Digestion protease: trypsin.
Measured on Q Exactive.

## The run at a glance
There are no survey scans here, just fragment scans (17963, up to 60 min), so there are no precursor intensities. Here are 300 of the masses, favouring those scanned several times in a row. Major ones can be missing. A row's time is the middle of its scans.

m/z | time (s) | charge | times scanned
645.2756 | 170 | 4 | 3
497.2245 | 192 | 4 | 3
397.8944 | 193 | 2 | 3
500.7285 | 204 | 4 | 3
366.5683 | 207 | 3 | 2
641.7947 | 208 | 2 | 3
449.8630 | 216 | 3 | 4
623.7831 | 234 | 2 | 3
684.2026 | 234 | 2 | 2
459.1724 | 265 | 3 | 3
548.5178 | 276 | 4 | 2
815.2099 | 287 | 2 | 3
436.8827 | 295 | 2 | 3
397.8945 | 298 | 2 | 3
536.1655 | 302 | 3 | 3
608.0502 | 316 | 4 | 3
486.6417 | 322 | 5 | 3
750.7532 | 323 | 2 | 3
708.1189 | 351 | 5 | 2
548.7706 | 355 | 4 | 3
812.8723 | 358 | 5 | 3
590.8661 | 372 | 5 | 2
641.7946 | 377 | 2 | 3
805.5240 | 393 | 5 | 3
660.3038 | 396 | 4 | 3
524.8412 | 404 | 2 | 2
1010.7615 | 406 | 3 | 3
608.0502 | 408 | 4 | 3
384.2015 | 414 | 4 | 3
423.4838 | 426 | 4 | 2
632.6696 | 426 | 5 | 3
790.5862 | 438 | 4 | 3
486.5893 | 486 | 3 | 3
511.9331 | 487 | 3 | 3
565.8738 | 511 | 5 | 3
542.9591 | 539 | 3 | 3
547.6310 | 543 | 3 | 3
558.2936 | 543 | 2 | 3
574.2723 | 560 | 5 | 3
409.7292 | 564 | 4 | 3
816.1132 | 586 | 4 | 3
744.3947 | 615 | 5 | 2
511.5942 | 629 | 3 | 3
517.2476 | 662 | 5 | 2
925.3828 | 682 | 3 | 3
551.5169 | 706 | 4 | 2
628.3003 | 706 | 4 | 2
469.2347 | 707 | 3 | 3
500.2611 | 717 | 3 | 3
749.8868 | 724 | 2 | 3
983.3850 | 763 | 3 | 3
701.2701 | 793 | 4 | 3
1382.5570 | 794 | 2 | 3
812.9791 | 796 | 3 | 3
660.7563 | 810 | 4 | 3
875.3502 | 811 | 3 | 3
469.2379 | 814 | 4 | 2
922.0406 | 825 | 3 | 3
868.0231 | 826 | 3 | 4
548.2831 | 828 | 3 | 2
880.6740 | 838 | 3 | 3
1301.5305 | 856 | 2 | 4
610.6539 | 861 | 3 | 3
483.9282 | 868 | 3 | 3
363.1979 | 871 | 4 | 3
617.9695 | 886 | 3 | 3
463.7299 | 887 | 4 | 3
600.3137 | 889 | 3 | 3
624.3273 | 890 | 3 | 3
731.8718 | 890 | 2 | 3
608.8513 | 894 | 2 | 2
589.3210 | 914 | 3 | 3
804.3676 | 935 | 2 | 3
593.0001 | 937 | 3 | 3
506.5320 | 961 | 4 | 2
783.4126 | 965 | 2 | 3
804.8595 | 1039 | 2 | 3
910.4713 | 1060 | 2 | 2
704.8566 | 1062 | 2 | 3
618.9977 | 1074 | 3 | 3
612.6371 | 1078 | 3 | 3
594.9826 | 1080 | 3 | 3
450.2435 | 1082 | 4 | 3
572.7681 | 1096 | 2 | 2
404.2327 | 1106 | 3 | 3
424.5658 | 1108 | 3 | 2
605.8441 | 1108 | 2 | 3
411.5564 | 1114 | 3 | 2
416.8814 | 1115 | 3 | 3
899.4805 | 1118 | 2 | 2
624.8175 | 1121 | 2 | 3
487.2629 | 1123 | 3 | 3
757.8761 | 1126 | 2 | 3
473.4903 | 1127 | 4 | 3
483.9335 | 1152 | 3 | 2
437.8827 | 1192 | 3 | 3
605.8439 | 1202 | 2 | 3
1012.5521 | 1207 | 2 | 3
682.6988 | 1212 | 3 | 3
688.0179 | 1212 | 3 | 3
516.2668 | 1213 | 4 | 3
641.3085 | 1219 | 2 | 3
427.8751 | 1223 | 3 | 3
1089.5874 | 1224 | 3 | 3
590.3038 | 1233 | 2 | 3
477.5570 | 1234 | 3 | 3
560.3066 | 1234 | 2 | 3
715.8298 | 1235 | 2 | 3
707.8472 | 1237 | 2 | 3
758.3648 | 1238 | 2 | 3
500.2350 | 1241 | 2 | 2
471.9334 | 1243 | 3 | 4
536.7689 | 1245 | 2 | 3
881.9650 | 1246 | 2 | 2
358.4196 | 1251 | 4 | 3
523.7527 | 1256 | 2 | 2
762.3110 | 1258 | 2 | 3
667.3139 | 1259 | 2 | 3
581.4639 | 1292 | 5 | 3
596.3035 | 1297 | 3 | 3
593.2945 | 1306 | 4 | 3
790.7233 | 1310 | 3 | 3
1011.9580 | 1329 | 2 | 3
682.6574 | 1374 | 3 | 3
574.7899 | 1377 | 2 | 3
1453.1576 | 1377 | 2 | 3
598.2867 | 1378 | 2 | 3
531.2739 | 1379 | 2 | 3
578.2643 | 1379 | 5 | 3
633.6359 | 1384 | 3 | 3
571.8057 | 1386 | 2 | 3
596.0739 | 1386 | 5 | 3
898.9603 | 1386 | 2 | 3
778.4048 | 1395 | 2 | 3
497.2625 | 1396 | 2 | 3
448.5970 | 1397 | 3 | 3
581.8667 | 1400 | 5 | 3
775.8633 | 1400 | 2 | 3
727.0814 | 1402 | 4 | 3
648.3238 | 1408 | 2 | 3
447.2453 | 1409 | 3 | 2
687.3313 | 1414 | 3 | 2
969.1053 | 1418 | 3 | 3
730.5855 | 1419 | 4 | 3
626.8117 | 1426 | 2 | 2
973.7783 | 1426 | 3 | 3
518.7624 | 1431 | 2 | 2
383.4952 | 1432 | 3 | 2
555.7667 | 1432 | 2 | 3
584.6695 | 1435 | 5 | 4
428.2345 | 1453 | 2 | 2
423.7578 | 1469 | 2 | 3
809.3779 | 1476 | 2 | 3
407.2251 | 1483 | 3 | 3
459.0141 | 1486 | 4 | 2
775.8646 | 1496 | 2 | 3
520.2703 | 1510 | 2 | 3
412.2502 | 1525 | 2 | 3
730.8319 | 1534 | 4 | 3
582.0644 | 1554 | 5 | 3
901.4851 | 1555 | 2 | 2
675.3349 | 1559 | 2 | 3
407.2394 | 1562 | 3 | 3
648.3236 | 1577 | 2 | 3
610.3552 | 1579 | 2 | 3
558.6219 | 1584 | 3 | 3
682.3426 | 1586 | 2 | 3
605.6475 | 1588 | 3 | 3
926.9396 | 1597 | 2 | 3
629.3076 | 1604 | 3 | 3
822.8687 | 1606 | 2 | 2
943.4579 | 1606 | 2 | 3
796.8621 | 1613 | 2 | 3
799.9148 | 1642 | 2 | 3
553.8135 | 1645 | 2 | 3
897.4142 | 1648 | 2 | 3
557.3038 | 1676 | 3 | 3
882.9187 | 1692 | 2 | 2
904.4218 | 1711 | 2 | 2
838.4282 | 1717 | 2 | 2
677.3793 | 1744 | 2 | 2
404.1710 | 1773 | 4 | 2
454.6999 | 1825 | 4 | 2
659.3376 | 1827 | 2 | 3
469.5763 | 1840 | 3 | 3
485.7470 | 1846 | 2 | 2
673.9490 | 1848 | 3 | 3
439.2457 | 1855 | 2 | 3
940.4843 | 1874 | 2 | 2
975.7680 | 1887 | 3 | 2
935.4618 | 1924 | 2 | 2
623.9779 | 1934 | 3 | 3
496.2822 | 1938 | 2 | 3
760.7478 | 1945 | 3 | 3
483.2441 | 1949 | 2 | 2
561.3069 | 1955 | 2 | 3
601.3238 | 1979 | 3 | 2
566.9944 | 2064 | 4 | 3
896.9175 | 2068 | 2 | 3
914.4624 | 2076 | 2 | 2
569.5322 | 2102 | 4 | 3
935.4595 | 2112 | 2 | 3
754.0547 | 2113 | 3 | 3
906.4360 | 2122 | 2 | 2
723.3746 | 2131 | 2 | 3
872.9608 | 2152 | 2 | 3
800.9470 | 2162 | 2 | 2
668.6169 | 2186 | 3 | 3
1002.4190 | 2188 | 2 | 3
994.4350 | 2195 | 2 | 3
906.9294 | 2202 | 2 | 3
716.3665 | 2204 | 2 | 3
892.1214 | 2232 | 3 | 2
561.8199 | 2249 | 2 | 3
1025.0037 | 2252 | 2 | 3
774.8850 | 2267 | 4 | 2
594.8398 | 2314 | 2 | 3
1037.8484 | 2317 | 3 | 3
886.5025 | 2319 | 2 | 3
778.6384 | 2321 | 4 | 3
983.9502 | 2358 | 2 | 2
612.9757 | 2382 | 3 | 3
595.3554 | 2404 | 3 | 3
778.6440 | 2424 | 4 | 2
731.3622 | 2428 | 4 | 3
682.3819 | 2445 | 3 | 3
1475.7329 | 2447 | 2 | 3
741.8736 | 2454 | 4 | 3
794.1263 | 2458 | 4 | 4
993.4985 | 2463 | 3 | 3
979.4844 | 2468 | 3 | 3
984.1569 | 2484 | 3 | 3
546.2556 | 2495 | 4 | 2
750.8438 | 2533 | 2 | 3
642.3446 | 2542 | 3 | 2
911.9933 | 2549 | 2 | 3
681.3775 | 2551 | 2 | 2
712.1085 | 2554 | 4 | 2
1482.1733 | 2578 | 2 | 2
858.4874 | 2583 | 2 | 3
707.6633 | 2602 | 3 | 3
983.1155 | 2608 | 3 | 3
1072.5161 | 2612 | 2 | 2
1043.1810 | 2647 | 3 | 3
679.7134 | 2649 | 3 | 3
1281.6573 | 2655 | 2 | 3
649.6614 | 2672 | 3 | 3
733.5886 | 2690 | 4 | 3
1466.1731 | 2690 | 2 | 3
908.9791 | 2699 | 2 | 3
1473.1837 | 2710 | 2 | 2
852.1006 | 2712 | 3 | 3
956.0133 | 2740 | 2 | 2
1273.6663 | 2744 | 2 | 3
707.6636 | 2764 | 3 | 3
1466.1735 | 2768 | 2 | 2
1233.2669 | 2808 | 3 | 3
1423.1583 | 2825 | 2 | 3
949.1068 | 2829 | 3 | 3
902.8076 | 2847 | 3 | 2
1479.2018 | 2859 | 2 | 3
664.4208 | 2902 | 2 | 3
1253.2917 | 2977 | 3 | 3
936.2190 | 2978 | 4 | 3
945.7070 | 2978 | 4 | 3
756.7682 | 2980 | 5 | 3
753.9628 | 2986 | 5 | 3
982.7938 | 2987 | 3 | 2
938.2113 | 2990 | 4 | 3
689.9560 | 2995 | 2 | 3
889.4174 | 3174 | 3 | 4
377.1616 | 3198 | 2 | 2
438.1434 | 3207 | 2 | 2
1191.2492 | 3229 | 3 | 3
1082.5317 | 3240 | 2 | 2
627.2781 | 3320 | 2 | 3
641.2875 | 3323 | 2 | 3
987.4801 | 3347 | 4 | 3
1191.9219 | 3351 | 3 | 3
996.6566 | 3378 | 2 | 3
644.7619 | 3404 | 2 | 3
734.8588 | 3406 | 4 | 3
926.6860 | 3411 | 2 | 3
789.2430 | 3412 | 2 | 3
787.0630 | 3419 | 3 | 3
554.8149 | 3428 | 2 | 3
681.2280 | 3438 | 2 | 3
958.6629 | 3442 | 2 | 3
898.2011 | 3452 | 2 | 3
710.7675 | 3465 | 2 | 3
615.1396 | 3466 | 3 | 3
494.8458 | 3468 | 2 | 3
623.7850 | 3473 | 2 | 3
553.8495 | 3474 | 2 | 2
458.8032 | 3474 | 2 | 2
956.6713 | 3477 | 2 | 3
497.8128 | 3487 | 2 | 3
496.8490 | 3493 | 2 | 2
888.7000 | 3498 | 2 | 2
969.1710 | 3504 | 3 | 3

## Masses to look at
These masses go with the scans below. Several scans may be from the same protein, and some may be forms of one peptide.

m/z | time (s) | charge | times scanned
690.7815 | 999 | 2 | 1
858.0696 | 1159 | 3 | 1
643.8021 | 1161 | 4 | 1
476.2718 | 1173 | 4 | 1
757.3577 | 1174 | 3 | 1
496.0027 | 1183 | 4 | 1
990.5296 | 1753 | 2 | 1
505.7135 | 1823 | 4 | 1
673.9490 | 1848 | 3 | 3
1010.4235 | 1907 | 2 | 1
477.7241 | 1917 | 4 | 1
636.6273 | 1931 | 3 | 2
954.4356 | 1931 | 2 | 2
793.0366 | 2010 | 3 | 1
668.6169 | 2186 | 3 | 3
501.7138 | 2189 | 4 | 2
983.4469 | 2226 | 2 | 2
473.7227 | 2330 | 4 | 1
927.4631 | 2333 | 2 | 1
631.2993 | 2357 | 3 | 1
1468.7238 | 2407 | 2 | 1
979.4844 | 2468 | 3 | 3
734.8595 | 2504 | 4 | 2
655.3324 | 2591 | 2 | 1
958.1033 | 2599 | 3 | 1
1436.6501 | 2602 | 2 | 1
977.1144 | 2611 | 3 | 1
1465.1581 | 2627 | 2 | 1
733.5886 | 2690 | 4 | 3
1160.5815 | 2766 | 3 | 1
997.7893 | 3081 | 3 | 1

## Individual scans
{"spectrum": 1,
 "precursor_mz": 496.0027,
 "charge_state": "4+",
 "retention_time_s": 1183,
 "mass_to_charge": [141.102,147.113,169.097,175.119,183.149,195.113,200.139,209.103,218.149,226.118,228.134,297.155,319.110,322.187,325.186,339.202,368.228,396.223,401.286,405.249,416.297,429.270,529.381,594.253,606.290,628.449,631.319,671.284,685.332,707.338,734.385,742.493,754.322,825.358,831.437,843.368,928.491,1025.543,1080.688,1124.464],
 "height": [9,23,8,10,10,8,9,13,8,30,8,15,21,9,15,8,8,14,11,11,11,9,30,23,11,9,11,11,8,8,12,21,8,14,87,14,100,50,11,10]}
Assignment: VAGINAC[+57.0215]GRGPFSEISAFK [45%]
Assignments: y1 +K 147.11, y8 928.49, y9 +P 1025.54, b3 +VAG 228.13, a3 200.14

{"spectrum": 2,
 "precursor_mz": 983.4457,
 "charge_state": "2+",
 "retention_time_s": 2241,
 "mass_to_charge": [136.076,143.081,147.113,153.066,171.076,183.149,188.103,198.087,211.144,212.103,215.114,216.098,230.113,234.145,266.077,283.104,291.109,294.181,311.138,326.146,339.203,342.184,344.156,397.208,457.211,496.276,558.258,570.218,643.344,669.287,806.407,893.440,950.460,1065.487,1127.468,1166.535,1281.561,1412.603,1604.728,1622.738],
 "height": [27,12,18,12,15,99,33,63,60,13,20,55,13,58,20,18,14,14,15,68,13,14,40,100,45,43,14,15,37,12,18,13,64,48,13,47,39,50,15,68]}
Assignment: NTQPIMDTDGSYFVYSK [99%]
Assignments: y1 +K 147.11, y2 +S 234.15, y3 +Y 397.21, y4 +V 496.28, y5 +F 643.34, y6 +Y 806.41, y7 +S 893.44, y8 +G 950.46, y9 +D 1065.49, y10 +T 1166.54, y11 +D 1281.56, y12 +M 1412.60, y14 +PI 1622.74, b2 +NT 216.10, b3 +Q 344.16, y14-H2O 1604.73, b2-H2O 198.09, b3-H2O 326.15, a2 188.10, internal PI-CO 183.15, internal PI 211.14, internal TQ-H2O 212.10, internal TQ 230.11, internal YF 311.14, internal QPI 339.20, internal PIM 342.18, internal PIMD 457.21, internal PIMDT 558.26, imm Y 136.08

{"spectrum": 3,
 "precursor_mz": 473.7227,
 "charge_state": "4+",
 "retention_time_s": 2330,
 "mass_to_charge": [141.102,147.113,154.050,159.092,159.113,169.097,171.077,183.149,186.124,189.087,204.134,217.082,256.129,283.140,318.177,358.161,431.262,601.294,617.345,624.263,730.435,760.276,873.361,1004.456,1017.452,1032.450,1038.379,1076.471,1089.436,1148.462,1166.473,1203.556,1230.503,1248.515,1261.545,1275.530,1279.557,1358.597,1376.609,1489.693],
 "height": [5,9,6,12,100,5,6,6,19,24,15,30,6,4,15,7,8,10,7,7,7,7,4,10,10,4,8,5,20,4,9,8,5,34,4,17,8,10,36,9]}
Assignment: SVSELPIMHQDWLNGK + a calcium ion in place of two protons (+37.947 Da) (site open) [90%]
Assignments: y1 +K 147.11, y2 +G 204.13, y3 +N 318.18, y4 +L 431.26, y5 +W 617.35, y9 1166.47, y10 +I 1279.56, y11 +P 1376.61, y12 +L 1489.69, b11 1275.53, y2-H2O 186.12, y9-H2O 1148.46, y10-H2O 1261.55, y11-H2O 1358.60, b2-H2O 169.10, b3-H2O 256.13, a2 159.11, internal SE-CO 189.09, internal SE 217.08, internal PIMHQD[+37.9469] 760.28, imm W 159.09

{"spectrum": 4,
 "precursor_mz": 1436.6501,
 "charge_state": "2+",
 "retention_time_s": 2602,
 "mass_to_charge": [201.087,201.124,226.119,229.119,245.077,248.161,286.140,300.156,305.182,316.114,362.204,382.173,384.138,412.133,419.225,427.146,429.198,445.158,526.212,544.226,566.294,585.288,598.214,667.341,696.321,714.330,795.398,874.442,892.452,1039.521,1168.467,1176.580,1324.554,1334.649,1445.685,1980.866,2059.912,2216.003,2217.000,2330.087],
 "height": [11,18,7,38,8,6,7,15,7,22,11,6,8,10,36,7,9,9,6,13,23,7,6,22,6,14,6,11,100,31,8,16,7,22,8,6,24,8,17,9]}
Assignment: VEAEDLGVYYCFQGSHFPYTFGGGTK [99%]
Assignments: y2 +TK 248.16, y3 +G 305.18, y4 +G 362.20, y5 +G 419.23, y6 +F 566.29, y7 +T 667.34, y18 2059.91, y20 +GV 2216.00, b2 +VE 229.12, b3 +A 300.16, b4 +E 429.20, b5 +D 544.23, b7 +LG 714.33, b5-H2O 526.21, b7-H2O 696.32, a2 201.12, internal EA 201.09, internal ED 245.08, internal DLG 286.14, internal AED 316.11, internal EAED 445.16, y20 M+1 2217.00

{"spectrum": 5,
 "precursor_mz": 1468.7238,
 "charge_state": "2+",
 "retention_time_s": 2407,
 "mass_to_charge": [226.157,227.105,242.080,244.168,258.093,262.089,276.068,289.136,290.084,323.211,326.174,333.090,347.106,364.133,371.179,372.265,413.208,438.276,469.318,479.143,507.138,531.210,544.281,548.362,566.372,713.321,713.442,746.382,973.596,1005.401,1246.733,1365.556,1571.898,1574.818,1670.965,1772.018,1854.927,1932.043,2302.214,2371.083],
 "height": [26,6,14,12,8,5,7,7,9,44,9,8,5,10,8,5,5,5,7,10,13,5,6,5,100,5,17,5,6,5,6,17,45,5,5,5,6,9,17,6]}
Assignment: DC[+57.0215]GC[+71.0371]KPC[+57.0215]IC[+57.0215]TVPEVSSVFIFPPKPK [90%]
Assignments: y2 +PK 244.17, y3 +K 372.27, y4 +P 469.32, y5 +P 566.37, y6 +F 713.44, y8 +FI 973.60, y11 +SSV 1246.73, y14 +PEV 1571.90, y15 +V 1670.97, y16 +T 1772.02, y17 +C[+57.0215] 1932.04, y20 +PC[+57.0215]I 2302.21, b2 +DC[+57.0215] 276.07, b3 +G 333.09, b4 +C[+71.0371] 507.14, b8 1005.40, b11 +C[+57.0215]TV 1365.56, b20 2371.08, y2-H2O 226.16, a4 479.14, internal PE 227.11, internal PC[+57.0215] 258.09, internal C[+57.0215]T 262.09, internal PPK 323.21, internal VPE 326.17, internal PC[+57.0215]I 371.18, internal PEVS 413.21, internal PC[+57.0215]IC[+57.0215] 531.21

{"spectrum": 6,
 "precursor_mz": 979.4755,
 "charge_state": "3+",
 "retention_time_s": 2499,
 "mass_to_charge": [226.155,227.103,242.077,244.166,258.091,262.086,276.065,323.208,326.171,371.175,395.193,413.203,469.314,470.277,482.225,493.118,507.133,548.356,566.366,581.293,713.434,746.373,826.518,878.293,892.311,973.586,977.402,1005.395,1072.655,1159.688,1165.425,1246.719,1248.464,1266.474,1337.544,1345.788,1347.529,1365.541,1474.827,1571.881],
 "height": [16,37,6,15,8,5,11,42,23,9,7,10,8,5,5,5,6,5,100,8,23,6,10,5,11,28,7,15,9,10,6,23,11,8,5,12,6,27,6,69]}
Same neutral mass as scan 5, at another charge, but 2 min later. A modification may sit on another residue here, which would move the fragments between the two sites. Recurring here: that scan's b11, y2, y4, y5, y6, y8, y11 and y14.
Assignment: DC[+57.0215]GC[+57.0215]KPC[+57.0215]IC[+71.0371]TVPEVSSVFIFPPKPK [75%]
Assignments: y2 +PK 244.17, y4 +PK 469.31, y5 +P 566.37, y6 +F 713.43, y7 +I 826.52, y8 +F 973.59, y9 +V 1072.66, y10 +S 1159.69, y11 +S 1246.72, y12 +V 1345.79, y13 +E 1474.83, y14 +P 1571.88, b2 +DC[+57.0215] 276.07, b4 +GC[+57.0215] 493.12, b7 +KPC[+57.0215] 878.29, b9 +IC[+71.0371] 1165.43, b10 +T 1266.47, b11 +V 1365.54, y2-H2O 226.16, b10-H2O 1248.46, b11-H2O 1347.53, a11 1337.54, internal PE 227.10, internal PC[+57.0215] 258.09, internal PPK 323.21, internal VPE 326.17, internal PC[+57.0215]I 371.18, internal PEVS 413.20, internal FPPK 470.28

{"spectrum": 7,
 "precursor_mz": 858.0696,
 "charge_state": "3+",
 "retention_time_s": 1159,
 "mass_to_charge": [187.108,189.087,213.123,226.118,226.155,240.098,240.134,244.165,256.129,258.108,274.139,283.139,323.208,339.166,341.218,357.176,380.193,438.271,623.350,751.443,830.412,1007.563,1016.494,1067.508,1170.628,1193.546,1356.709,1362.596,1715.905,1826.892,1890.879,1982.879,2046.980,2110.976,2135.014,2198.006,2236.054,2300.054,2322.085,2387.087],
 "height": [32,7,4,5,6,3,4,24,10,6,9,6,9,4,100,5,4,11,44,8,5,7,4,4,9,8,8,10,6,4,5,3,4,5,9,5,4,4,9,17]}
Assignment: SVSTSGYSYM[+15.9949]HWYQQKPGQPPK [98%]
Assignments: y2 +PK 244.17, y3 +P 341.22, y6 +PGQ 623.35, y7 +K 751.44, y9 +QQ 1007.56, y10 +Y 1170.63, y11 +W 1356.71, y15 1890.88, y17 +GY 2110.98, y18 +S 2198.01, y20^2 +ST 1193.55, b2 +SV 187.11, b3 +S 274.14, y2-H2O 226.16, y3-H2O 323.21, y15-CH4SO 1826.89, y17-CH4SO 2046.98, y20-CH4SO 2322.09, b3-H2O 256.13, b4-H2O 357.18, internal ST 189.09, internal QP 226.12, internal PGQ 283.14, internal PGQP 380.19

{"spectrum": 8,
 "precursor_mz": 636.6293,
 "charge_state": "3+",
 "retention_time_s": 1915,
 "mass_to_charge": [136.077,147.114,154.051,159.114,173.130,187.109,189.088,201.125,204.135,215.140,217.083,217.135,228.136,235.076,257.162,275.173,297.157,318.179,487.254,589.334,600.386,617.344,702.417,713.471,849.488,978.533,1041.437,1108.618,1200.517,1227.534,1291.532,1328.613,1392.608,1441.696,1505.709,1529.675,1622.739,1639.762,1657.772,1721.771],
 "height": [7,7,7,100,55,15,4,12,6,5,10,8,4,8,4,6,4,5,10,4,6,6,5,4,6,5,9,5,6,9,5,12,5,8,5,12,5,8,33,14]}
Assignment: SVSELPIM[+15.9949]HQDWLNGK plus a potassium ion in place of a proton (+37.956 Da), site not determined [30%]; alternatively SVSELPIMH[+15.9949]QDWLNGK with a potassium ion in place of a proton (+37.956 Da) (unlocalised) [5%]
Same sequence; the site is what is uncertain.
Assignments for the leading candidate: y1 +K 147.11, y2 +G 204.14, y3 +N 318.18, y5 +WL 617.34, y12 1505.71, y14 +SE 1721.77, b2 +SV 187.11, y14-CH4SO 1657.77, a2 159.11

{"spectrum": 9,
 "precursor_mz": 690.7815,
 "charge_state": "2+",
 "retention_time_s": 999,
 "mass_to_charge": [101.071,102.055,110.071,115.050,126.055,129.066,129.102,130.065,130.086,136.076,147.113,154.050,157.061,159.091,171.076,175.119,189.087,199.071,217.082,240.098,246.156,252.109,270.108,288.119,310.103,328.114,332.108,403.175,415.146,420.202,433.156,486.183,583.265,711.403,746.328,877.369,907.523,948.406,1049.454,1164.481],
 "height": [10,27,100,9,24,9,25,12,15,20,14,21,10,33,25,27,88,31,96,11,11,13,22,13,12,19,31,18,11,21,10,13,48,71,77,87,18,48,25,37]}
Assignment: SEDTAMYFC[+57.0215]TR [99%]
Assignments: y1 +R 175.12, y4 +FC[+57.0215]T 583.27, y5 +Y 746.33, y6 +M 877.37, y7 +A 948.41, y8 +T 1049.45, y9 +D 1164.48, b2 +SE 217.08, b3 +D 332.11, b4 +T 433.16, b2-H2O 199.07, b4-H2O 415.15, b5-H2O 486.18, a2 189.09, internal DTA-H2O 270.11, internal DTA 288.12, imm E 102.06, imm Y 136.08

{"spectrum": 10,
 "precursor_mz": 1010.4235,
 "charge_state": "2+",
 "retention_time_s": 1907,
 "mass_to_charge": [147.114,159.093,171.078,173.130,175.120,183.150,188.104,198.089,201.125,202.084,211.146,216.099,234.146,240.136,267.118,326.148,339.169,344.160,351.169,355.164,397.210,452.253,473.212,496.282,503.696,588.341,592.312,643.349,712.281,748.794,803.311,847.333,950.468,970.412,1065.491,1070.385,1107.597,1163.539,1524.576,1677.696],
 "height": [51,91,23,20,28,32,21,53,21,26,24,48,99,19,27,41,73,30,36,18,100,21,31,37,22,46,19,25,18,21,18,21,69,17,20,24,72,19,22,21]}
Relative to scan 2, the neutral mass is about 53.96 Da heavier. Recurring here: scan 2's b3, y1, y2, y3, y4, y5, y8 and y9.
Assignment: NTQPIM[+15.9949]DTDGSYFVYSK and a potassium ion in place of a proton (+37.956 Da), position not fixed by the fragments [90%]
Assignments: y1 +K 147.11, y2 +S 234.15, y3 +Y 397.21, y4 +V 496.28, y5 +F 643.35, y8 +GSY 950.47, y9 +D 1065.49, b2 +NT 216.10, b3 +Q 344.16, b9 1070.39, b13 1524.58, b2-H2O 198.09, b3-H2O 326.15, a2 188.10, internal PI-CO 183.15, internal PI 211.15

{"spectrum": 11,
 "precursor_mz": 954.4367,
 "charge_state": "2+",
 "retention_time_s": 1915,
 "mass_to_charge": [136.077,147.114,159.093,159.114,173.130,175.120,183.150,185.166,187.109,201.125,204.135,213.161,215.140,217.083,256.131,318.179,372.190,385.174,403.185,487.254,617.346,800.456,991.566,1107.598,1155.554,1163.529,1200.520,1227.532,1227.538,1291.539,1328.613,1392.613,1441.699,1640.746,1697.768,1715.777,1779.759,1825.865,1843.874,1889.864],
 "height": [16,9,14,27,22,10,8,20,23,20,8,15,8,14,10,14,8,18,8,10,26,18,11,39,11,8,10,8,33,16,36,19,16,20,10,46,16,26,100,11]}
Assignment: SVSELPIM[+15.9949]HQDWLNGK, carrying a calcium ion in place of two protons (+37.947 Da) at an undetermined site [35%]
Assignments: y1 +K 147.11, y2 +G 204.14, y3 +N 318.18, y5 +WL 617.35, y11 1392.61, b2 +SV 187.11, b4 +SE 403.19, b11 1291.54, y11-CH4SO 1328.61, y12-CH4SO 1441.70, b3-H2O 256.13, b4-H2O 385.17, b11-CH4SO 1227.54, b14-CH4SO 1640.75, b15-CH4SO 1697.77, a2 159.11, imm W 159.09

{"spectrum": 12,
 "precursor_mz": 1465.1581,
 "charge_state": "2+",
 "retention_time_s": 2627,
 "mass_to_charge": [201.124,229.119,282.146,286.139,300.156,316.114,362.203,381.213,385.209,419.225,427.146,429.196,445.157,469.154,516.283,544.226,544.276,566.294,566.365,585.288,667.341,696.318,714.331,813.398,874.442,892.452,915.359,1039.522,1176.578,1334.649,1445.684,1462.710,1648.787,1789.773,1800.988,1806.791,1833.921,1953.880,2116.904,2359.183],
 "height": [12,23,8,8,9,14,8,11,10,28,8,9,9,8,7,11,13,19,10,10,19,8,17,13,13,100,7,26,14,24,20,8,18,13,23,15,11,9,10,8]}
Against scan 4, this peptide measures about 57.02 Da heavier. The peaks in common include that scan's b3, b4, b5, b7, y4, y5, y6 and y7.
Assignment: VEAEDLGVYYC[+57.0215]FQGSHFPYTFGGGTK [90%]
Assignments: y4 362.20, y5 +G 419.23, y6 +F 566.29, y7 +T 667.34, b2 +VE 229.12, b3 +A 300.16, b4 +E 429.20, b5 +D 544.23, b7 +LG 714.33, b8 +V 813.40, b3-H2O 282.15, b7-H2O 696.32, a2 201.12, internal DLG 286.14, internal AED 316.11, internal DLGV 385.21, internal EAED 445.16

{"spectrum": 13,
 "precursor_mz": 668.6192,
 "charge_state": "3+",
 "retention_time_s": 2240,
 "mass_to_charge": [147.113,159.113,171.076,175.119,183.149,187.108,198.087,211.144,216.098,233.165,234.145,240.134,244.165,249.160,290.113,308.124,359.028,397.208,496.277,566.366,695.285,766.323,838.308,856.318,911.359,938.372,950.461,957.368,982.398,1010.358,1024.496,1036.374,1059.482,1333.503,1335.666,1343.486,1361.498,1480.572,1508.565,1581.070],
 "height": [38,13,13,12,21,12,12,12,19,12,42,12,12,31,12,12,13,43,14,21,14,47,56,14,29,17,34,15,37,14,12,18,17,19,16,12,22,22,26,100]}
Compared with scan 10, the neutral mass is about 16.00 Da lighter. Shared peaks include scan 10's b2, y1, y2, y3, y4 and y8. Shifted by that mass: scan 10's b13 to 1508.57.
Assignment: NTQPIMDTDGSYFVYSK, carrying a potassium ion in place of a proton (+37.956 Da) at an undetermined site [90%]
Assignments: y1 +K 147.11, y2 +S 234.15, y3 +Y 397.21, y4 +V 496.28, y8 950.46, b2 +NT 216.10, b12 1361.50, b13 +F 1508.57, b2-H2O 198.09, b9-H2O 1036.37, b12-H2O 1343.49, a13 1480.57, internal GSY-H2O 290.11, internal GSY 308.12

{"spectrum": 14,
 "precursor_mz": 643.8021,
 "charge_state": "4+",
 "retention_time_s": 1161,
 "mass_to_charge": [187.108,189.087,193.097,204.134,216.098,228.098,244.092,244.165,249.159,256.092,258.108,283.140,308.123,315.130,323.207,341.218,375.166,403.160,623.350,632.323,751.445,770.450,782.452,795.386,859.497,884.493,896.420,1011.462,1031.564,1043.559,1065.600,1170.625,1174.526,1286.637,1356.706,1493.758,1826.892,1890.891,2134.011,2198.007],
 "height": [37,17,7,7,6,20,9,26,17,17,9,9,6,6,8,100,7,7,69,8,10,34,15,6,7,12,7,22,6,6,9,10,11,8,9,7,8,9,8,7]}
The same neutral mass as scan 7, at another charge and at about the same time. Shared peaks include scan 7's y2, y3, y6, y7, y10, y11, y15 and y18.
Assignment: SVSTSGYSYM[+15.9949]HWYQQKPGQPPK [90%]
Assignments: y2 +PK 244.17, y3 +P 341.22, y6 +PGQ 623.35, y7 +K 751.45, y10 +YQQ 1170.63, y11 +W 1356.71, y12 +H 1493.76, y15 +SYM[+15.9949] 1890.89, y18 +SGY 2198.01, b2 +SV 187.11, y3-H2O 323.21, y15-CH4SO 1826.89, y18-CH4SO 2134.01, internal ST 189.09, internal PGQ 283.14, internal SGY 308.12

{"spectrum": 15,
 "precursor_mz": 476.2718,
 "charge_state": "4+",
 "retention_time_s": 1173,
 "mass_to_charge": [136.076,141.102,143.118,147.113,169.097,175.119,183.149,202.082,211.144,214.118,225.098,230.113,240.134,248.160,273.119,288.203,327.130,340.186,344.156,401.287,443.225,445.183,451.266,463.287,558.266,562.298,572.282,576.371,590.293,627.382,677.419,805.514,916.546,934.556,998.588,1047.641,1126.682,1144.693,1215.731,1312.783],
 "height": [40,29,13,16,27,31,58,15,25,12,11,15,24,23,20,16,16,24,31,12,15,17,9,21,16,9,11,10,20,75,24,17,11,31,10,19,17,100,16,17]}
Assignment: VNSAAFPAPIEKTISKTK [99%]
Assignments: y1 +K 147.11, y2 +T 248.16, y4 +SK 463.29, y5 +I 576.37, y6 +T 677.42, y7 +K 805.51, y8 +E 934.56, y9 +I 1047.64, y10 +P 1144.69, y11 +A 1215.73, y12 +P 1312.78, b2 +VN 214.12, b5 +SAA 443.23, b6 +F 590.29, y8-H2O 916.55, y10-H2O 1126.68, b6-H2O 572.28, a6 562.30, internal PA-CO 141.10, internal PA 169.10, internal PI-CO 183.15, internal NS 202.08, internal PI 211.14, internal SAA 230.11, internal NSA 273.12, internal PIE 340.19, internal NSAA 344.16

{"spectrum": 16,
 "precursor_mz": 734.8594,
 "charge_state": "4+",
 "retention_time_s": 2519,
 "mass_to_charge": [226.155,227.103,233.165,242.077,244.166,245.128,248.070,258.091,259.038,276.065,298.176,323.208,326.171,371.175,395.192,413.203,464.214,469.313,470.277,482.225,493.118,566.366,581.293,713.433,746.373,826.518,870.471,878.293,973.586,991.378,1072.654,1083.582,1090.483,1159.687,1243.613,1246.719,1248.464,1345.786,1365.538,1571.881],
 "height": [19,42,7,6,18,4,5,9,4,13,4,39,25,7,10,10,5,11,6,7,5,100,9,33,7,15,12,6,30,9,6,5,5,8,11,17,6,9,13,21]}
The same neutral mass as scan 5, at another charge, but 2 min later. A modification may sit on another residue here, which would move the fragments between the two sites. Shared peaks include that scan's b11, y2, y4, y5, y6, y8, y11 and y14.
Assignment: DC[+57.0215]GC[+57.0215]KPC[+57.0215]IC[+71.0371]TVPEVSSVFIFPPKPK [75%]
Assignments: y2 +PK 244.17, y4 +PK 469.31, y5 +P 566.37, y6 +F 713.43, y7 +I 826.52, y8 +F 973.59, y9 +V 1072.65, y10 +S 1159.69, y11 +S 1246.72, y12 +V 1345.79, y14 +PE 1571.88, b2 +DC[+57.0215] 276.07, b4 +GC[+57.0215] 493.12, b7 +KPC[+57.0215] 878.29, b8 +I 991.38, b11 +C[+71.0371]TV 1365.54, y2-H2O 226.16, b10-H2O 1248.46, a2 248.07, internal PE 227.10, internal FP 245.13, internal PC[+57.0215] 258.09, internal TVP 298.18, internal PPK 323.21, internal VPE 326.17, internal PC[+57.0215]I 371.18, internal PEVS 413.20, internal FPPK 470.28

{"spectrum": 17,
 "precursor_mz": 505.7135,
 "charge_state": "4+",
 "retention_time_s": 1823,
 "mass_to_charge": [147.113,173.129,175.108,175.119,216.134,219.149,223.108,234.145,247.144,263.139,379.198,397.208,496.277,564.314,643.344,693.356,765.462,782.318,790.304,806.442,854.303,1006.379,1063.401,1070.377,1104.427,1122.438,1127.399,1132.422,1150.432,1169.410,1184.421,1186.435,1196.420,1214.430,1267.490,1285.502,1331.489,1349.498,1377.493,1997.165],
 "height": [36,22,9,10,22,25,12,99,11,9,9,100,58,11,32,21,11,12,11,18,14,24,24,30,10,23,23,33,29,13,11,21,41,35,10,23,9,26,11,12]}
Same neutral mass as scan 10, at another charge. A modification may sit on another residue here, which would move the fragments between the two sites. Recurring here: that scan's b9, y1, y2, y3, y4 and y5.
Assignment: NTQPIM[+15.9949]DTDGSYFVYSK + a calcium ion in place of two protons (+37.947 Da) (site open) [65%]; alternatively NTQP[+15.9949]IMDTDGSYFVYSK with a calcium ion in place of two protons (+37.947 Da) (unlocalised) [25%]
Same sequence; the site is what is uncertain.
Assignments for the leading candidate: y1 +K 147.11, y2 +S 234.15, y3 +Y 397.21, y4 +V 496.28, y5 +F 643.34, b7 854.30, b9 +TD 1070.38, b10 +G 1127.40, b11 +S 1214.43, b12 +Y 1377.49, y2-H2O 216.13, y3-H2O 379.20, b7-CH4SO 790.30, b9-CH4SO 1006.38, b10-CH4SO 1063.40, b11-CH4SO 1150.43, b11-H2O 1196.42, a11 1186.44, a12 1349.50, internal FV-CO 219.15, internal FV 247.14, internal VY 263.14

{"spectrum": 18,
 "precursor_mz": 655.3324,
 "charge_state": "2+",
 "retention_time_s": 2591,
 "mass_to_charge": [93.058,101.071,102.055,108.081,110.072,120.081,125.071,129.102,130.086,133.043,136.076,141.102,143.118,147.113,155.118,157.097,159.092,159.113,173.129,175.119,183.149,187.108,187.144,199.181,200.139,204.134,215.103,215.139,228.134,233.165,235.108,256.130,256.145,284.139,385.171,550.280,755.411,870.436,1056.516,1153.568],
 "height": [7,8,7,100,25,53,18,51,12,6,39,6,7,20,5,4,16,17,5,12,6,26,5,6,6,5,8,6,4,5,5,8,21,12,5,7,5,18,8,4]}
Assignment: GVPWN[+0.9840]FTFNVK [98%]
Assignments: y1 +K 147.11, y6 755.41, y7 +N[+0.9840] 870.44, y8 +W 1056.52, y9 +P 1153.57, b2 +GV 157.10, y1-NH3 130.09, a2 129.10, imm F 120.08, imm W 159.09

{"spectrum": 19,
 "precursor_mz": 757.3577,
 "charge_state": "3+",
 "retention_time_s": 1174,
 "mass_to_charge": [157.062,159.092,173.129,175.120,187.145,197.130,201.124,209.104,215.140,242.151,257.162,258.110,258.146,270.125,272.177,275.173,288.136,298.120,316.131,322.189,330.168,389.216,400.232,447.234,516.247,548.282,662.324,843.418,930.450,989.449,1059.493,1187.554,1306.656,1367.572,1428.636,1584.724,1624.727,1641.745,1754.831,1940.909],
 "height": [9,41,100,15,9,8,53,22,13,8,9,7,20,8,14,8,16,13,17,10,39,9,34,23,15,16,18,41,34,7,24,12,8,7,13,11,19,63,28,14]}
Assignment: SLEWIGEINPYNGGTSYNQK [50%]; alternatively SLEWIGGIFP[+15.9949]NNGDTTYNQK [30%]
More than one peptide fits the precursor and some of the fragments.
Assignments for the leading candidate: y2 +QK 275.17, y3 +N 389.22, y14 1584.72, y15 +G 1641.75, y16 +I 1754.83, y17 +W 1940.91, b2 +SL 201.12, b3 +E 330.17, b4 +W 516.25, y2-H2O 257.16, y2-NH3 258.15, y15-NH3 1624.73, a2 173.13, internal EW-CO 288.14, internal EW-H2O 298.12, internal EW 316.13, imm W 159.09

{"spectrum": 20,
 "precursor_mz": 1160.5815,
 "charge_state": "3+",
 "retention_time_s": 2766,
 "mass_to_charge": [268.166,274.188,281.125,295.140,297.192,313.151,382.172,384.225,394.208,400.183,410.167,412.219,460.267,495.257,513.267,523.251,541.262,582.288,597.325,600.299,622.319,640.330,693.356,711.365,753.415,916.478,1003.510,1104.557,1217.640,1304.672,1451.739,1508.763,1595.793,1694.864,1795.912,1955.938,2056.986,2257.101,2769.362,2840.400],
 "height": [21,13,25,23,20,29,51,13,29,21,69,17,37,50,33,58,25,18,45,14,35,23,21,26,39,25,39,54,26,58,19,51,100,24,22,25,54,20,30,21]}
Assignment: ESGPGLVAPSQSLSITC[+57.0215]TVSGFSLTSYGVHWVR [99%]
Assignments: y2 +VR 274.19, y3 +W 460.27, y4 +H 597.33, y6 +GV 753.42, y7 +Y 916.48, y8 +S 1003.51, y9 +T 1104.56, y10 +L 1217.64, y11 +S 1304.67, y12 +F 1451.74, y13 +G 1508.76, y14 +S 1595.79, y15 +V 1694.86, y16 +T 1795.91, y17 +C[+57.0215] 1955.94, y18 +T 2056.99, y20 +SI 2257.10, y25 2769.36, y26 +A 2840.40, b6 541.26, b7 +V 640.33, b8 +A 711.37, b5-H2O 410.17, b6-H2O 523.25, b7-H2O 622.32, b8-H2O 693.36, a6 513.27, internal PGL 268.17, internal PSQ-H2O 295.14, internal PSQ 313.15, internal PSQS 400.18, internal PSQSLS 600.30

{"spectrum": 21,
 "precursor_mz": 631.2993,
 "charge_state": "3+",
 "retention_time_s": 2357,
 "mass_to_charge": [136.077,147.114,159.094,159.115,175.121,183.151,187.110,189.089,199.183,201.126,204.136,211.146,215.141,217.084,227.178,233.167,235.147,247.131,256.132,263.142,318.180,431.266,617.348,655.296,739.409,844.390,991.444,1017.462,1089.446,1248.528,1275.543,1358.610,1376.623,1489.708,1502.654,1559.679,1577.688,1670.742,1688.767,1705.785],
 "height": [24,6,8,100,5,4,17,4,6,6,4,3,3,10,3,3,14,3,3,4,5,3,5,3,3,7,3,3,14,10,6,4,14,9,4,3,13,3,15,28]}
Same neutral mass as scan 3, at another charge and at about the same time. A modification may sit on another residue here, which would move the fragments between the two sites. Shared peaks include scan 3's y1, y2, y3, y4, y5, y11 and y12.
Assignment: SVSELPIMHQDWLNGK, carrying a potassium ion in place of a proton (+37.956 Da) at an undetermined site [90%]
Assignments: y1 +K 147.11, y2 +G 204.14, y3 +N 318.18, y4 +L 431.27, y5 +W 617.35, y11 1376.62, y12 +L 1489.71, y14 +SE 1705.79, b2 +SV 187.11, b14 1688.77, y11-H2O 1358.61, y14-H2O^2 844.39, b3-H2O 256.13, a2 159.12, internal LP-CO 183.15, internal SE-CO 189.09, internal LP 211.15, internal SE 217.08, imm W 159.09

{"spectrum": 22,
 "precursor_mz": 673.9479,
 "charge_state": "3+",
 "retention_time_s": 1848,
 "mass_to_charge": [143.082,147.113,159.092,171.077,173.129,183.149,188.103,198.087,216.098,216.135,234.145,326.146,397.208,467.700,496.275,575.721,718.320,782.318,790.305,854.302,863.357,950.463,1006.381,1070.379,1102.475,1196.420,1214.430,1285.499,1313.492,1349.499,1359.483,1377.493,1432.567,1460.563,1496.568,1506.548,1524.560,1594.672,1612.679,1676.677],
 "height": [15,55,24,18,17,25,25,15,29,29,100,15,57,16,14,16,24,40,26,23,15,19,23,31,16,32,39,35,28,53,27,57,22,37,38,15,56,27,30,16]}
Same neutral mass as scan 10, at another charge. A modification may sit on another residue here, which would move the fragments between the two sites. Shared peaks include scan 10's b2, b9, b13, y1, y2, y3, y4 and y8.
Assignment: NTQPIM[+15.9949]DTDGSYFVYSK, carrying a calcium ion in place of two protons (+37.947 Da) at an undetermined site [85%]; alternatively NTQP[+15.9949]IMDTDGSYFVYSK with a calcium ion in place of two protons (+37.947 Da) (unlocalised) [5%]
Same sequence; the site is what is uncertain.
Assignments for the leading candidate: y1 +K 147.11, y2 +S 234.15, y3 +Y 397.21, y4 +V 496.28, y8 950.46, y14 1676.68, b2 +NT 216.10, b9 1070.38, b11 +GS 1214.43, b12 +Y 1377.49, b13 +F 1524.56, y2-H2O 216.14, y14-CH4SO 1612.68, b2-H2O 198.09, b3-H2O 326.15, b9-CH4SO 1006.38, b11-H2O 1196.42, b12-CH4SO 1313.49, b12-H2O 1359.48, b13-CH4SO 1460.56, b13-H2O 1506.55, a2 188.10, a12 1349.50, a13 1496.57

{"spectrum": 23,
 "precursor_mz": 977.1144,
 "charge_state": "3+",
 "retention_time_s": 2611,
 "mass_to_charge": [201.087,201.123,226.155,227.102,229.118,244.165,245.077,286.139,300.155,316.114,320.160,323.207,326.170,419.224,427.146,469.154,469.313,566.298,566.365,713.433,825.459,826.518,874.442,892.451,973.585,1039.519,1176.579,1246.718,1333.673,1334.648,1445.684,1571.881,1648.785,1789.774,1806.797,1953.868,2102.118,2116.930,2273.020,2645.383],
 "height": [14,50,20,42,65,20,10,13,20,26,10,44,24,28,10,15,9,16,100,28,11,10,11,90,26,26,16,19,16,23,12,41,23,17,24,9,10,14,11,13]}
The same neutral mass as scan 12, in a different charge state and at about the same time. Shared peaks include scan 12's b2, b3, y5 and y6.
Assignment: VEAEDLGVYYC[+57.0215]FQGSHFPYTFGGGTK [90%]
Assignments: y5 419.22, y6 +F 566.30, y17 1953.87, y18 +Y 2116.93, y20 +GV 2273.02, b2 +VE 229.12, b3 +A 300.16, a2 201.12, internal DLG 286.14, internal AED 316.11, internal GVY 320.16

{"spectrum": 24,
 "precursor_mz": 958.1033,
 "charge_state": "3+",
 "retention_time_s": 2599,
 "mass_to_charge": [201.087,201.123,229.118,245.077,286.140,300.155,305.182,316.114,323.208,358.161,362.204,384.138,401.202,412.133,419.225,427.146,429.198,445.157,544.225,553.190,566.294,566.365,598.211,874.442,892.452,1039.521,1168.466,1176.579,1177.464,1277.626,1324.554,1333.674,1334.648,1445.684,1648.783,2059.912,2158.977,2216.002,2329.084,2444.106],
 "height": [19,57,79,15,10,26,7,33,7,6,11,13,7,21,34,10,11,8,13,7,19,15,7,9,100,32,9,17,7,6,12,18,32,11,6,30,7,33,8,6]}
The same neutral mass as scan 4, at another charge and at about the same time. The peaks in common include scan 4's b4, b5, y3, y4, y5, y6, y18 and y20.
Assignment: VEAEDLGVYYCFQGSHFPYTFGGGTK [90%]
Assignments: y3 +GTK 305.18, y4 +G 362.20, y5 +G 419.23, y6 +F 566.29, y18 2059.91, y19 +V 2158.98, y20 +G 2216.00, y21 +L 2329.08, y22 +D 2444.11, b2 +VE 229.12, b3 +A 300.16, b4 +E 429.20, b5 +D 544.23, a2 201.12, a4 401.20, internal EA 201.09, internal ED 245.08, internal DLG 286.14, internal AED 316.11, internal EDL 358.16, internal EAED 445.16

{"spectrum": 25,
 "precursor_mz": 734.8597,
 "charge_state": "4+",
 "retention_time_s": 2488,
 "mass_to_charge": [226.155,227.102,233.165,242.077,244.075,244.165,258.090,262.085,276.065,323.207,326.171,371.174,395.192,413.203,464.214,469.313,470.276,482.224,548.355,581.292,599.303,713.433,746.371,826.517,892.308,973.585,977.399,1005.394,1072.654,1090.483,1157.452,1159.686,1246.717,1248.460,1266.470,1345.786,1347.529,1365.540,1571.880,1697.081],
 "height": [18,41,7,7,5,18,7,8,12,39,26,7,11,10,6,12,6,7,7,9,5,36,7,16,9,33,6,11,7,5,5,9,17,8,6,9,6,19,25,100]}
Same neutral mass as scan 5, at another charge. A modification may sit on another residue here, which would move the fragments between the two sites. The peaks in common include that scan's b8, b11, y2, y4, y6, y8, y11 and y14.
Assignment: DC[+57.0215]GC[+57.0215]KPC[+71.0371]IC[+57.0215]TVPEVSSVFIFPPKPK [70%]
Assignments: y2 +PK 244.17, y4 +PK 469.31, y6 +FP 713.43, y7 +I 826.52, y8 +F 973.59, y9 +V 1072.65, y10 +S 1159.69, y11 +S 1246.72, y12 +V 1345.79, y14 +PE 1571.88, b2 +DC[+57.0215] 276.07, b7 892.31, b8 +I 1005.39, b10 +C[+57.0215]T 1266.47, b11 +V 1365.54, y2-H2O 226.16, b10-H2O 1248.46, b11-H2O 1347.53, a8 977.40, internal PE 227.10, internal C[+57.0215]T-H2O 244.08, internal C[+57.0215]T 262.09, internal PPK 323.21, internal VPE 326.17, internal PEVS 413.20, internal FPPK 470.28, internal PEVSSV 599.30

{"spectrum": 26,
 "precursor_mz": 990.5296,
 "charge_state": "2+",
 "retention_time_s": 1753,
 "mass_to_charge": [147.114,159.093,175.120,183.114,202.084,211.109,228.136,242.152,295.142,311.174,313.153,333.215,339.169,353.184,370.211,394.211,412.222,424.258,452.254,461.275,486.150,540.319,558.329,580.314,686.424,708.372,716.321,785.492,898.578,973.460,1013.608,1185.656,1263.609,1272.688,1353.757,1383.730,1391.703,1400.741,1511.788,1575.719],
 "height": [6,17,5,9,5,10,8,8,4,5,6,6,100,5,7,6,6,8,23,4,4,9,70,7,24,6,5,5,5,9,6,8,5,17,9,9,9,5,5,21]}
Assignment: PVQM[+15.9949]QQPGAELVKPGASVK [90%]
Assignments: y1 +K 147.11, y3 +SV 333.22, y5 +GA 461.28, y6 +P 558.33, y7 +K 686.42, y8 +V 785.49, y9 +L 898.58, y6-H2O 540.32, internal PGAS 313.15, internal PGASV 412.22

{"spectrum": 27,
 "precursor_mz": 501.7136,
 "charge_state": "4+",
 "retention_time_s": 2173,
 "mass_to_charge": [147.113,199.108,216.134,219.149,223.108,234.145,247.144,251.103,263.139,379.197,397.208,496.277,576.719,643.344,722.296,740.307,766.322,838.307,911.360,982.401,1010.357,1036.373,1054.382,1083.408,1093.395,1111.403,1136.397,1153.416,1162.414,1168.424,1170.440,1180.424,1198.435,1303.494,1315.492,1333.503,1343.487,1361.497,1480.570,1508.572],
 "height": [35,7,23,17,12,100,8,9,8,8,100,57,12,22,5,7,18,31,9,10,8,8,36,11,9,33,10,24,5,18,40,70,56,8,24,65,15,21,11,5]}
Compared with scan 22, this peptide measures about 16.00 Da lighter. Recurring here: that scan's y1, y2, y3 and y4. Shifted by that mass: scan 22's b9 to 1054.38, b11 to 1198.44, b12 to 1361.50, b13 to 1508.57.
Assignment: NTQPIMDTDGSYFVYSK, carrying a calcium ion in place of two protons (+37.947 Da) at an undetermined site [90%]
Assignments: y1 +K 147.11, y2 +S 234.15, y3 +Y 397.21, y3^2 199.11, y4 +V 496.28, y5 +F 643.34, b7 838.31, b9 +TD 1054.38, b10 +G 1111.40, b11 +S 1198.44, b12 +Y 1361.50, b13 +F 1508.57, y2-H2O 216.13, y3-H2O 379.20, b9-H2O 1036.37, b10-H2O 1093.40, b11-H2O 1180.42, b12-H2O 1343.49, a10 1083.41, a11 1170.44, a12 1333.50, a13 1480.57, internal FV-CO 219.15, internal SY-CO 223.11, internal FV 247.14, internal SY 251.10, internal VY 263.14

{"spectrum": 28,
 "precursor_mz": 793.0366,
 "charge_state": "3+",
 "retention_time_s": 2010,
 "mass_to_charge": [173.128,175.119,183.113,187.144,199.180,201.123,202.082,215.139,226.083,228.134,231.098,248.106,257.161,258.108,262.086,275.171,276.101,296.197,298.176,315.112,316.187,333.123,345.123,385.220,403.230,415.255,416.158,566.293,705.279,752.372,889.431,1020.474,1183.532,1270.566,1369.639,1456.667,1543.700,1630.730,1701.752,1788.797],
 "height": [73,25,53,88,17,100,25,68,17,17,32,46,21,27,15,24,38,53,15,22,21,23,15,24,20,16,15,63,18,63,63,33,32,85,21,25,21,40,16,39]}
Assignment: ITLTC[+57.0215]SASSSVSYMHWYQQK [95%]
Assignments: y2 +QK 275.17, y3 +Q 403.23, y4 +Y 566.29, y5 +W 752.37, y6 +H 889.43, y7 +M 1020.47, y8 +Y 1183.53, y9 +S 1270.57, y10 +V 1369.64, y11 +S 1456.67, y12 +S 1543.70, y13 +S 1630.73, y15 +SA 1788.80, b2 +IT 215.14, y2-H2O 257.16, y3-H2O 385.22, a2 187.14, internal TC[+57.0215] 262.09, internal TLT-H2O 298.18, internal TLT 316.19

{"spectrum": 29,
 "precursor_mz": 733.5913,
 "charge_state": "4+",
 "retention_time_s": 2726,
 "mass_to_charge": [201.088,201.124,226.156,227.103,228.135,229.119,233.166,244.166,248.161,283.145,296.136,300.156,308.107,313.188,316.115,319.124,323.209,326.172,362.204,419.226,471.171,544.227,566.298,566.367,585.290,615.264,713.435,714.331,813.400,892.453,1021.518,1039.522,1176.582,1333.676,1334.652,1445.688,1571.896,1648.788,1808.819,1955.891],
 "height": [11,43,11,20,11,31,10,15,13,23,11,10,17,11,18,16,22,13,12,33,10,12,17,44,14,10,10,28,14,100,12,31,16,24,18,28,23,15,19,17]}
Assignment: VEAEDLGVYYC[+57.0215]FQGSHFPYTFGGGTK as its M+2 isotope [90%]
Assignments: y2 +TK 248.16, y4 +GG 362.20, y5 +G 419.23, y6 +F 566.30, b2 +VE 229.12, b3 +A 300.16, b5 +ED 544.23, b7 +LG 714.33, b8 +V 813.40, a2 201.12, internal AED 316.12, internal YC[+57.0215]F 471.17

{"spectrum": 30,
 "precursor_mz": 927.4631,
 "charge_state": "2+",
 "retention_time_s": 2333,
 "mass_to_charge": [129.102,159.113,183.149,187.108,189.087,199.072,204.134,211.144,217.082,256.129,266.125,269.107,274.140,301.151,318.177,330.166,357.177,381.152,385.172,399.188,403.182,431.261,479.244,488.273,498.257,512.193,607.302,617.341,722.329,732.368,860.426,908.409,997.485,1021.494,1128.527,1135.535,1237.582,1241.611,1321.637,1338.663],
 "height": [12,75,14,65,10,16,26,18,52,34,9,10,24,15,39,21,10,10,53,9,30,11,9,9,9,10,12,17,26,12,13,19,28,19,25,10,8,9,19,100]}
Against scan 3, this peptide measures about 37.95 Da lighter. Shared peaks include that scan's y2, y3, y4 and y5. Shifted by that mass: that scan's b11 to 1237.58, y9 to 1128.53, y10 to 1241.61, y11 to 1338.66.
Assignment: SVSELPIMHQDWLNGK [99%]
Assignments: y2 +GK 204.13, y3 +N 318.18, y4 +L 431.26, y5 +W 617.34, y6 +D 732.37, y7 +Q 860.43, y8 +H 997.49, y9 +M 1128.53, y10 +I 1241.61, y11 +P 1338.66, b2 +SV 187.11, b3 +S 274.14, b4 +E 403.18, b11 1237.58, y1-H2O 129.10, y3-NH3 301.15, y11-NH3 1321.64, b3-H2O 256.13, b4-H2O 385.17, b5-H2O 498.26, a2 159.11, internal LP-CO 183.15, internal SE-CO 189.09, internal SE-H2O 199.07, internal LP 211.14, internal SE 217.08, internal HQ 266.13, internal MH 269.11, internal SEL 330.17, internal HQD 381.15, internal PIMH 479.24, internal MHQD 512.19, internal PIMHQ 607.30, internal PIMHQD 722.33

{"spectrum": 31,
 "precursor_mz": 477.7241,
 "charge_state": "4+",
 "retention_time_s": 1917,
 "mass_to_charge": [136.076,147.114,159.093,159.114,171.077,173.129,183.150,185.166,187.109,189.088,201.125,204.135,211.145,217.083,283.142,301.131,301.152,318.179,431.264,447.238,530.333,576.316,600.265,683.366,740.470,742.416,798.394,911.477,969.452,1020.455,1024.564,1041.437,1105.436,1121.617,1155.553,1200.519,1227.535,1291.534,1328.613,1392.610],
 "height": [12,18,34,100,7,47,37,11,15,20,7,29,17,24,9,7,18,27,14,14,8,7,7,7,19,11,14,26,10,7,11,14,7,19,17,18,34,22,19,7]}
Assignment: SVSELPIM[+15.9949]HQDWLNGK, carrying a potassium ion in place of a proton (+37.956 Da) at an undetermined site [25%]; alternatively SVSELPIMHQDW[+15.9949]LNGK and a potassium ion in place of a proton (+37.956 Da), position not fixed by the fragments [5%]; alternatively SVSELPIMH[+15.9949]QDWLNGK plus a potassium ion in place of a proton (+37.956 Da), site not determined [5%]
Same sequence; the site is what is uncertain.
Assignments for the leading candidate: y1 +K 147.11, y2 +G 204.14, y3 +N 318.18, y4 +L 431.26, y11 1392.61, b2 +SV 187.11, y3-NH3 301.15, y11-CH4SO 1328.61, a2 159.11, imm W 159.09

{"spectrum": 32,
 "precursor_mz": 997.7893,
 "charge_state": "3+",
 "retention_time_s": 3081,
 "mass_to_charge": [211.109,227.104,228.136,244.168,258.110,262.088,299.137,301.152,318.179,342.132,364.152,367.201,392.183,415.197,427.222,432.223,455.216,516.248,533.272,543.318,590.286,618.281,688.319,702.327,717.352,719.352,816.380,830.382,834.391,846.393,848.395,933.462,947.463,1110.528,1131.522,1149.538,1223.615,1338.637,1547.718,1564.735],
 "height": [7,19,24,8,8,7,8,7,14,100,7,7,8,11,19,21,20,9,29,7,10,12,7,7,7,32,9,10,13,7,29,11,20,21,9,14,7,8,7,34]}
Assignment: QVTLTC[+57.0215]MVTDFMPEDIYVEWTNNGK [99%]
Assignments: y3 +NGK 318.18, y4 +N 432.22, y5 +T 533.27, y6 +W 719.35, y7 +E 848.40, y8 +V 947.46, y9 +Y 1110.53, y10 +I 1223.62, y11 +D 1338.64, y13 +PE 1564.74, b2 +QV 228.14, b5 +TLT 543.32, b7 +C[+57.0215]M 834.39, b8 +V 933.46, b10 +TD 1149.54, y3-NH3 301.15, y4-NH3 415.20, y5-NH3 516.25, y6-NH3 702.33, y7-H2O 830.38, y13-NH3 1547.72, b2-NH3 211.11, b7-H2O 816.38, b10-H2O 1131.52, internal PE 227.10, internal TC[+57.0215] 262.09, internal PED 342.13, internal TDF 364.15, internal DIY 392.18, internal PEDI 455.22, internal PEDIY 618.28, internal PEDIYV 717.35

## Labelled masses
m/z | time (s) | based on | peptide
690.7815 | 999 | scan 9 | SEDTAMYFC[+57.0215]TR
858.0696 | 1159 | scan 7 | SVSTSGYSYM[+15.9949]HWYQQKPGQPPK
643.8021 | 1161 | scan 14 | SVSTSGYSYM[+15.9949]HWYQQKPGQPPK
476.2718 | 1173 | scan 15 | VNSAAFPAPIEKTISKTK
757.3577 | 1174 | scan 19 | SLEWIGEINPYNGGTSYNQK (uncertain)
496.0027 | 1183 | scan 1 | VAGINAC[+57.0215]GRGPFSEISAFK (only a guess)
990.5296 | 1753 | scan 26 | PVQM[+15.9949]QQPGAELVKPGASVK
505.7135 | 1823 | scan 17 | NTQPIM[+15.9949]DTDGSYFVYSK + a calcium ion in place of two protons (+37.947 Da) (site open) (site uncertain)
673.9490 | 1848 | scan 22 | NTQPIM[+15.9949]DTDGSYFVYSK and a calcium ion in place of two protons (+37.947 Da), position not fixed by the fragments (site uncertain)
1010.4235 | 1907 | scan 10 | NTQPIM[+15.9949]DTDGSYFVYSK with a potassium ion in place of a proton (+37.956 Da) (unlocalised)
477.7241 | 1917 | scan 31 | SVSELPIM[+15.9949]HQDWLNGK and a potassium ion in place of a proton (+37.956 Da), position not fixed by the fragments (only a guess)
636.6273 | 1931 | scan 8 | SVSELPIM[+15.9949]HQDWLNGK, carrying a potassium ion in place of a proton (+37.956 Da) at an undetermined site (only a guess)
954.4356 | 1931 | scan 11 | SVSELPIM[+15.9949]HQDWLNGK with a calcium ion in place of two protons (+37.947 Da) (unlocalised) (only a guess)
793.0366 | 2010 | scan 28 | ITLTC[+57.0215]SASSSVSYMHWYQQK
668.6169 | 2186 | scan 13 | NTQPIMDTDGSYFVYSK plus a potassium ion in place of a proton (+37.956 Da), site not determined
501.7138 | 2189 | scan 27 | NTQPIMDTDGSYFVYSK with a calcium ion in place of two protons (+37.947 Da) (unlocalised)
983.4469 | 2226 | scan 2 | NTQPIMDTDGSYFVYSK
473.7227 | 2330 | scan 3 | SVSELPIMHQDWLNGK + a calcium ion in place of two protons (+37.947 Da) (site open)
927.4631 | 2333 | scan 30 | SVSELPIMHQDWLNGK
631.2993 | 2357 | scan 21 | SVSELPIMHQDWLNGK with a potassium ion in place of a proton (+37.956 Da) (unlocalised)
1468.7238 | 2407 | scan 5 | DC[+57.0215]GC[+71.0371]KPC[+57.0215]IC[+57.0215]TVPEVSSVFIFPPKPK
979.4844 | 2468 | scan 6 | DC[+57.0215]GC[+57.0215]KPC[+57.0215]IC[+71.0371]TVPEVSSVFIFPPKPK (uncertain)
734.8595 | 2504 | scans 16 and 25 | DC[+57.0215]GC[+57.0215]KPC[+57.0215]IC[+71.0371]TVPEVSSVFIFPPKPK (uncertain)
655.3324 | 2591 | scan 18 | GVPWN[+0.9840]FTFNVK
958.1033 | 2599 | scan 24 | VEAEDLGVYYCFQGSHFPYTFGGGTK
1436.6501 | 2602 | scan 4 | VEAEDLGVYYCFQGSHFPYTFGGGTK
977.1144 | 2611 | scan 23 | VEAEDLGVYYC[+57.0215]FQGSHFPYTFGGGTK
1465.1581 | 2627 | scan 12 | VEAEDLGVYYC[+57.0215]FQGSHFPYTFGGGTK
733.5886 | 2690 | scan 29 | VEAEDLGVYYC[+57.0215]FQGSHFPYTFGGGTK as its M+2 isotope
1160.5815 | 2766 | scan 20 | ESGPGLVAPSQSLSITC[+57.0215]TVSGFSLTSYGVHWVR
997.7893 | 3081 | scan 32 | QVTLTC[+57.0215]MVTDFMPEDIYVEWTNNGK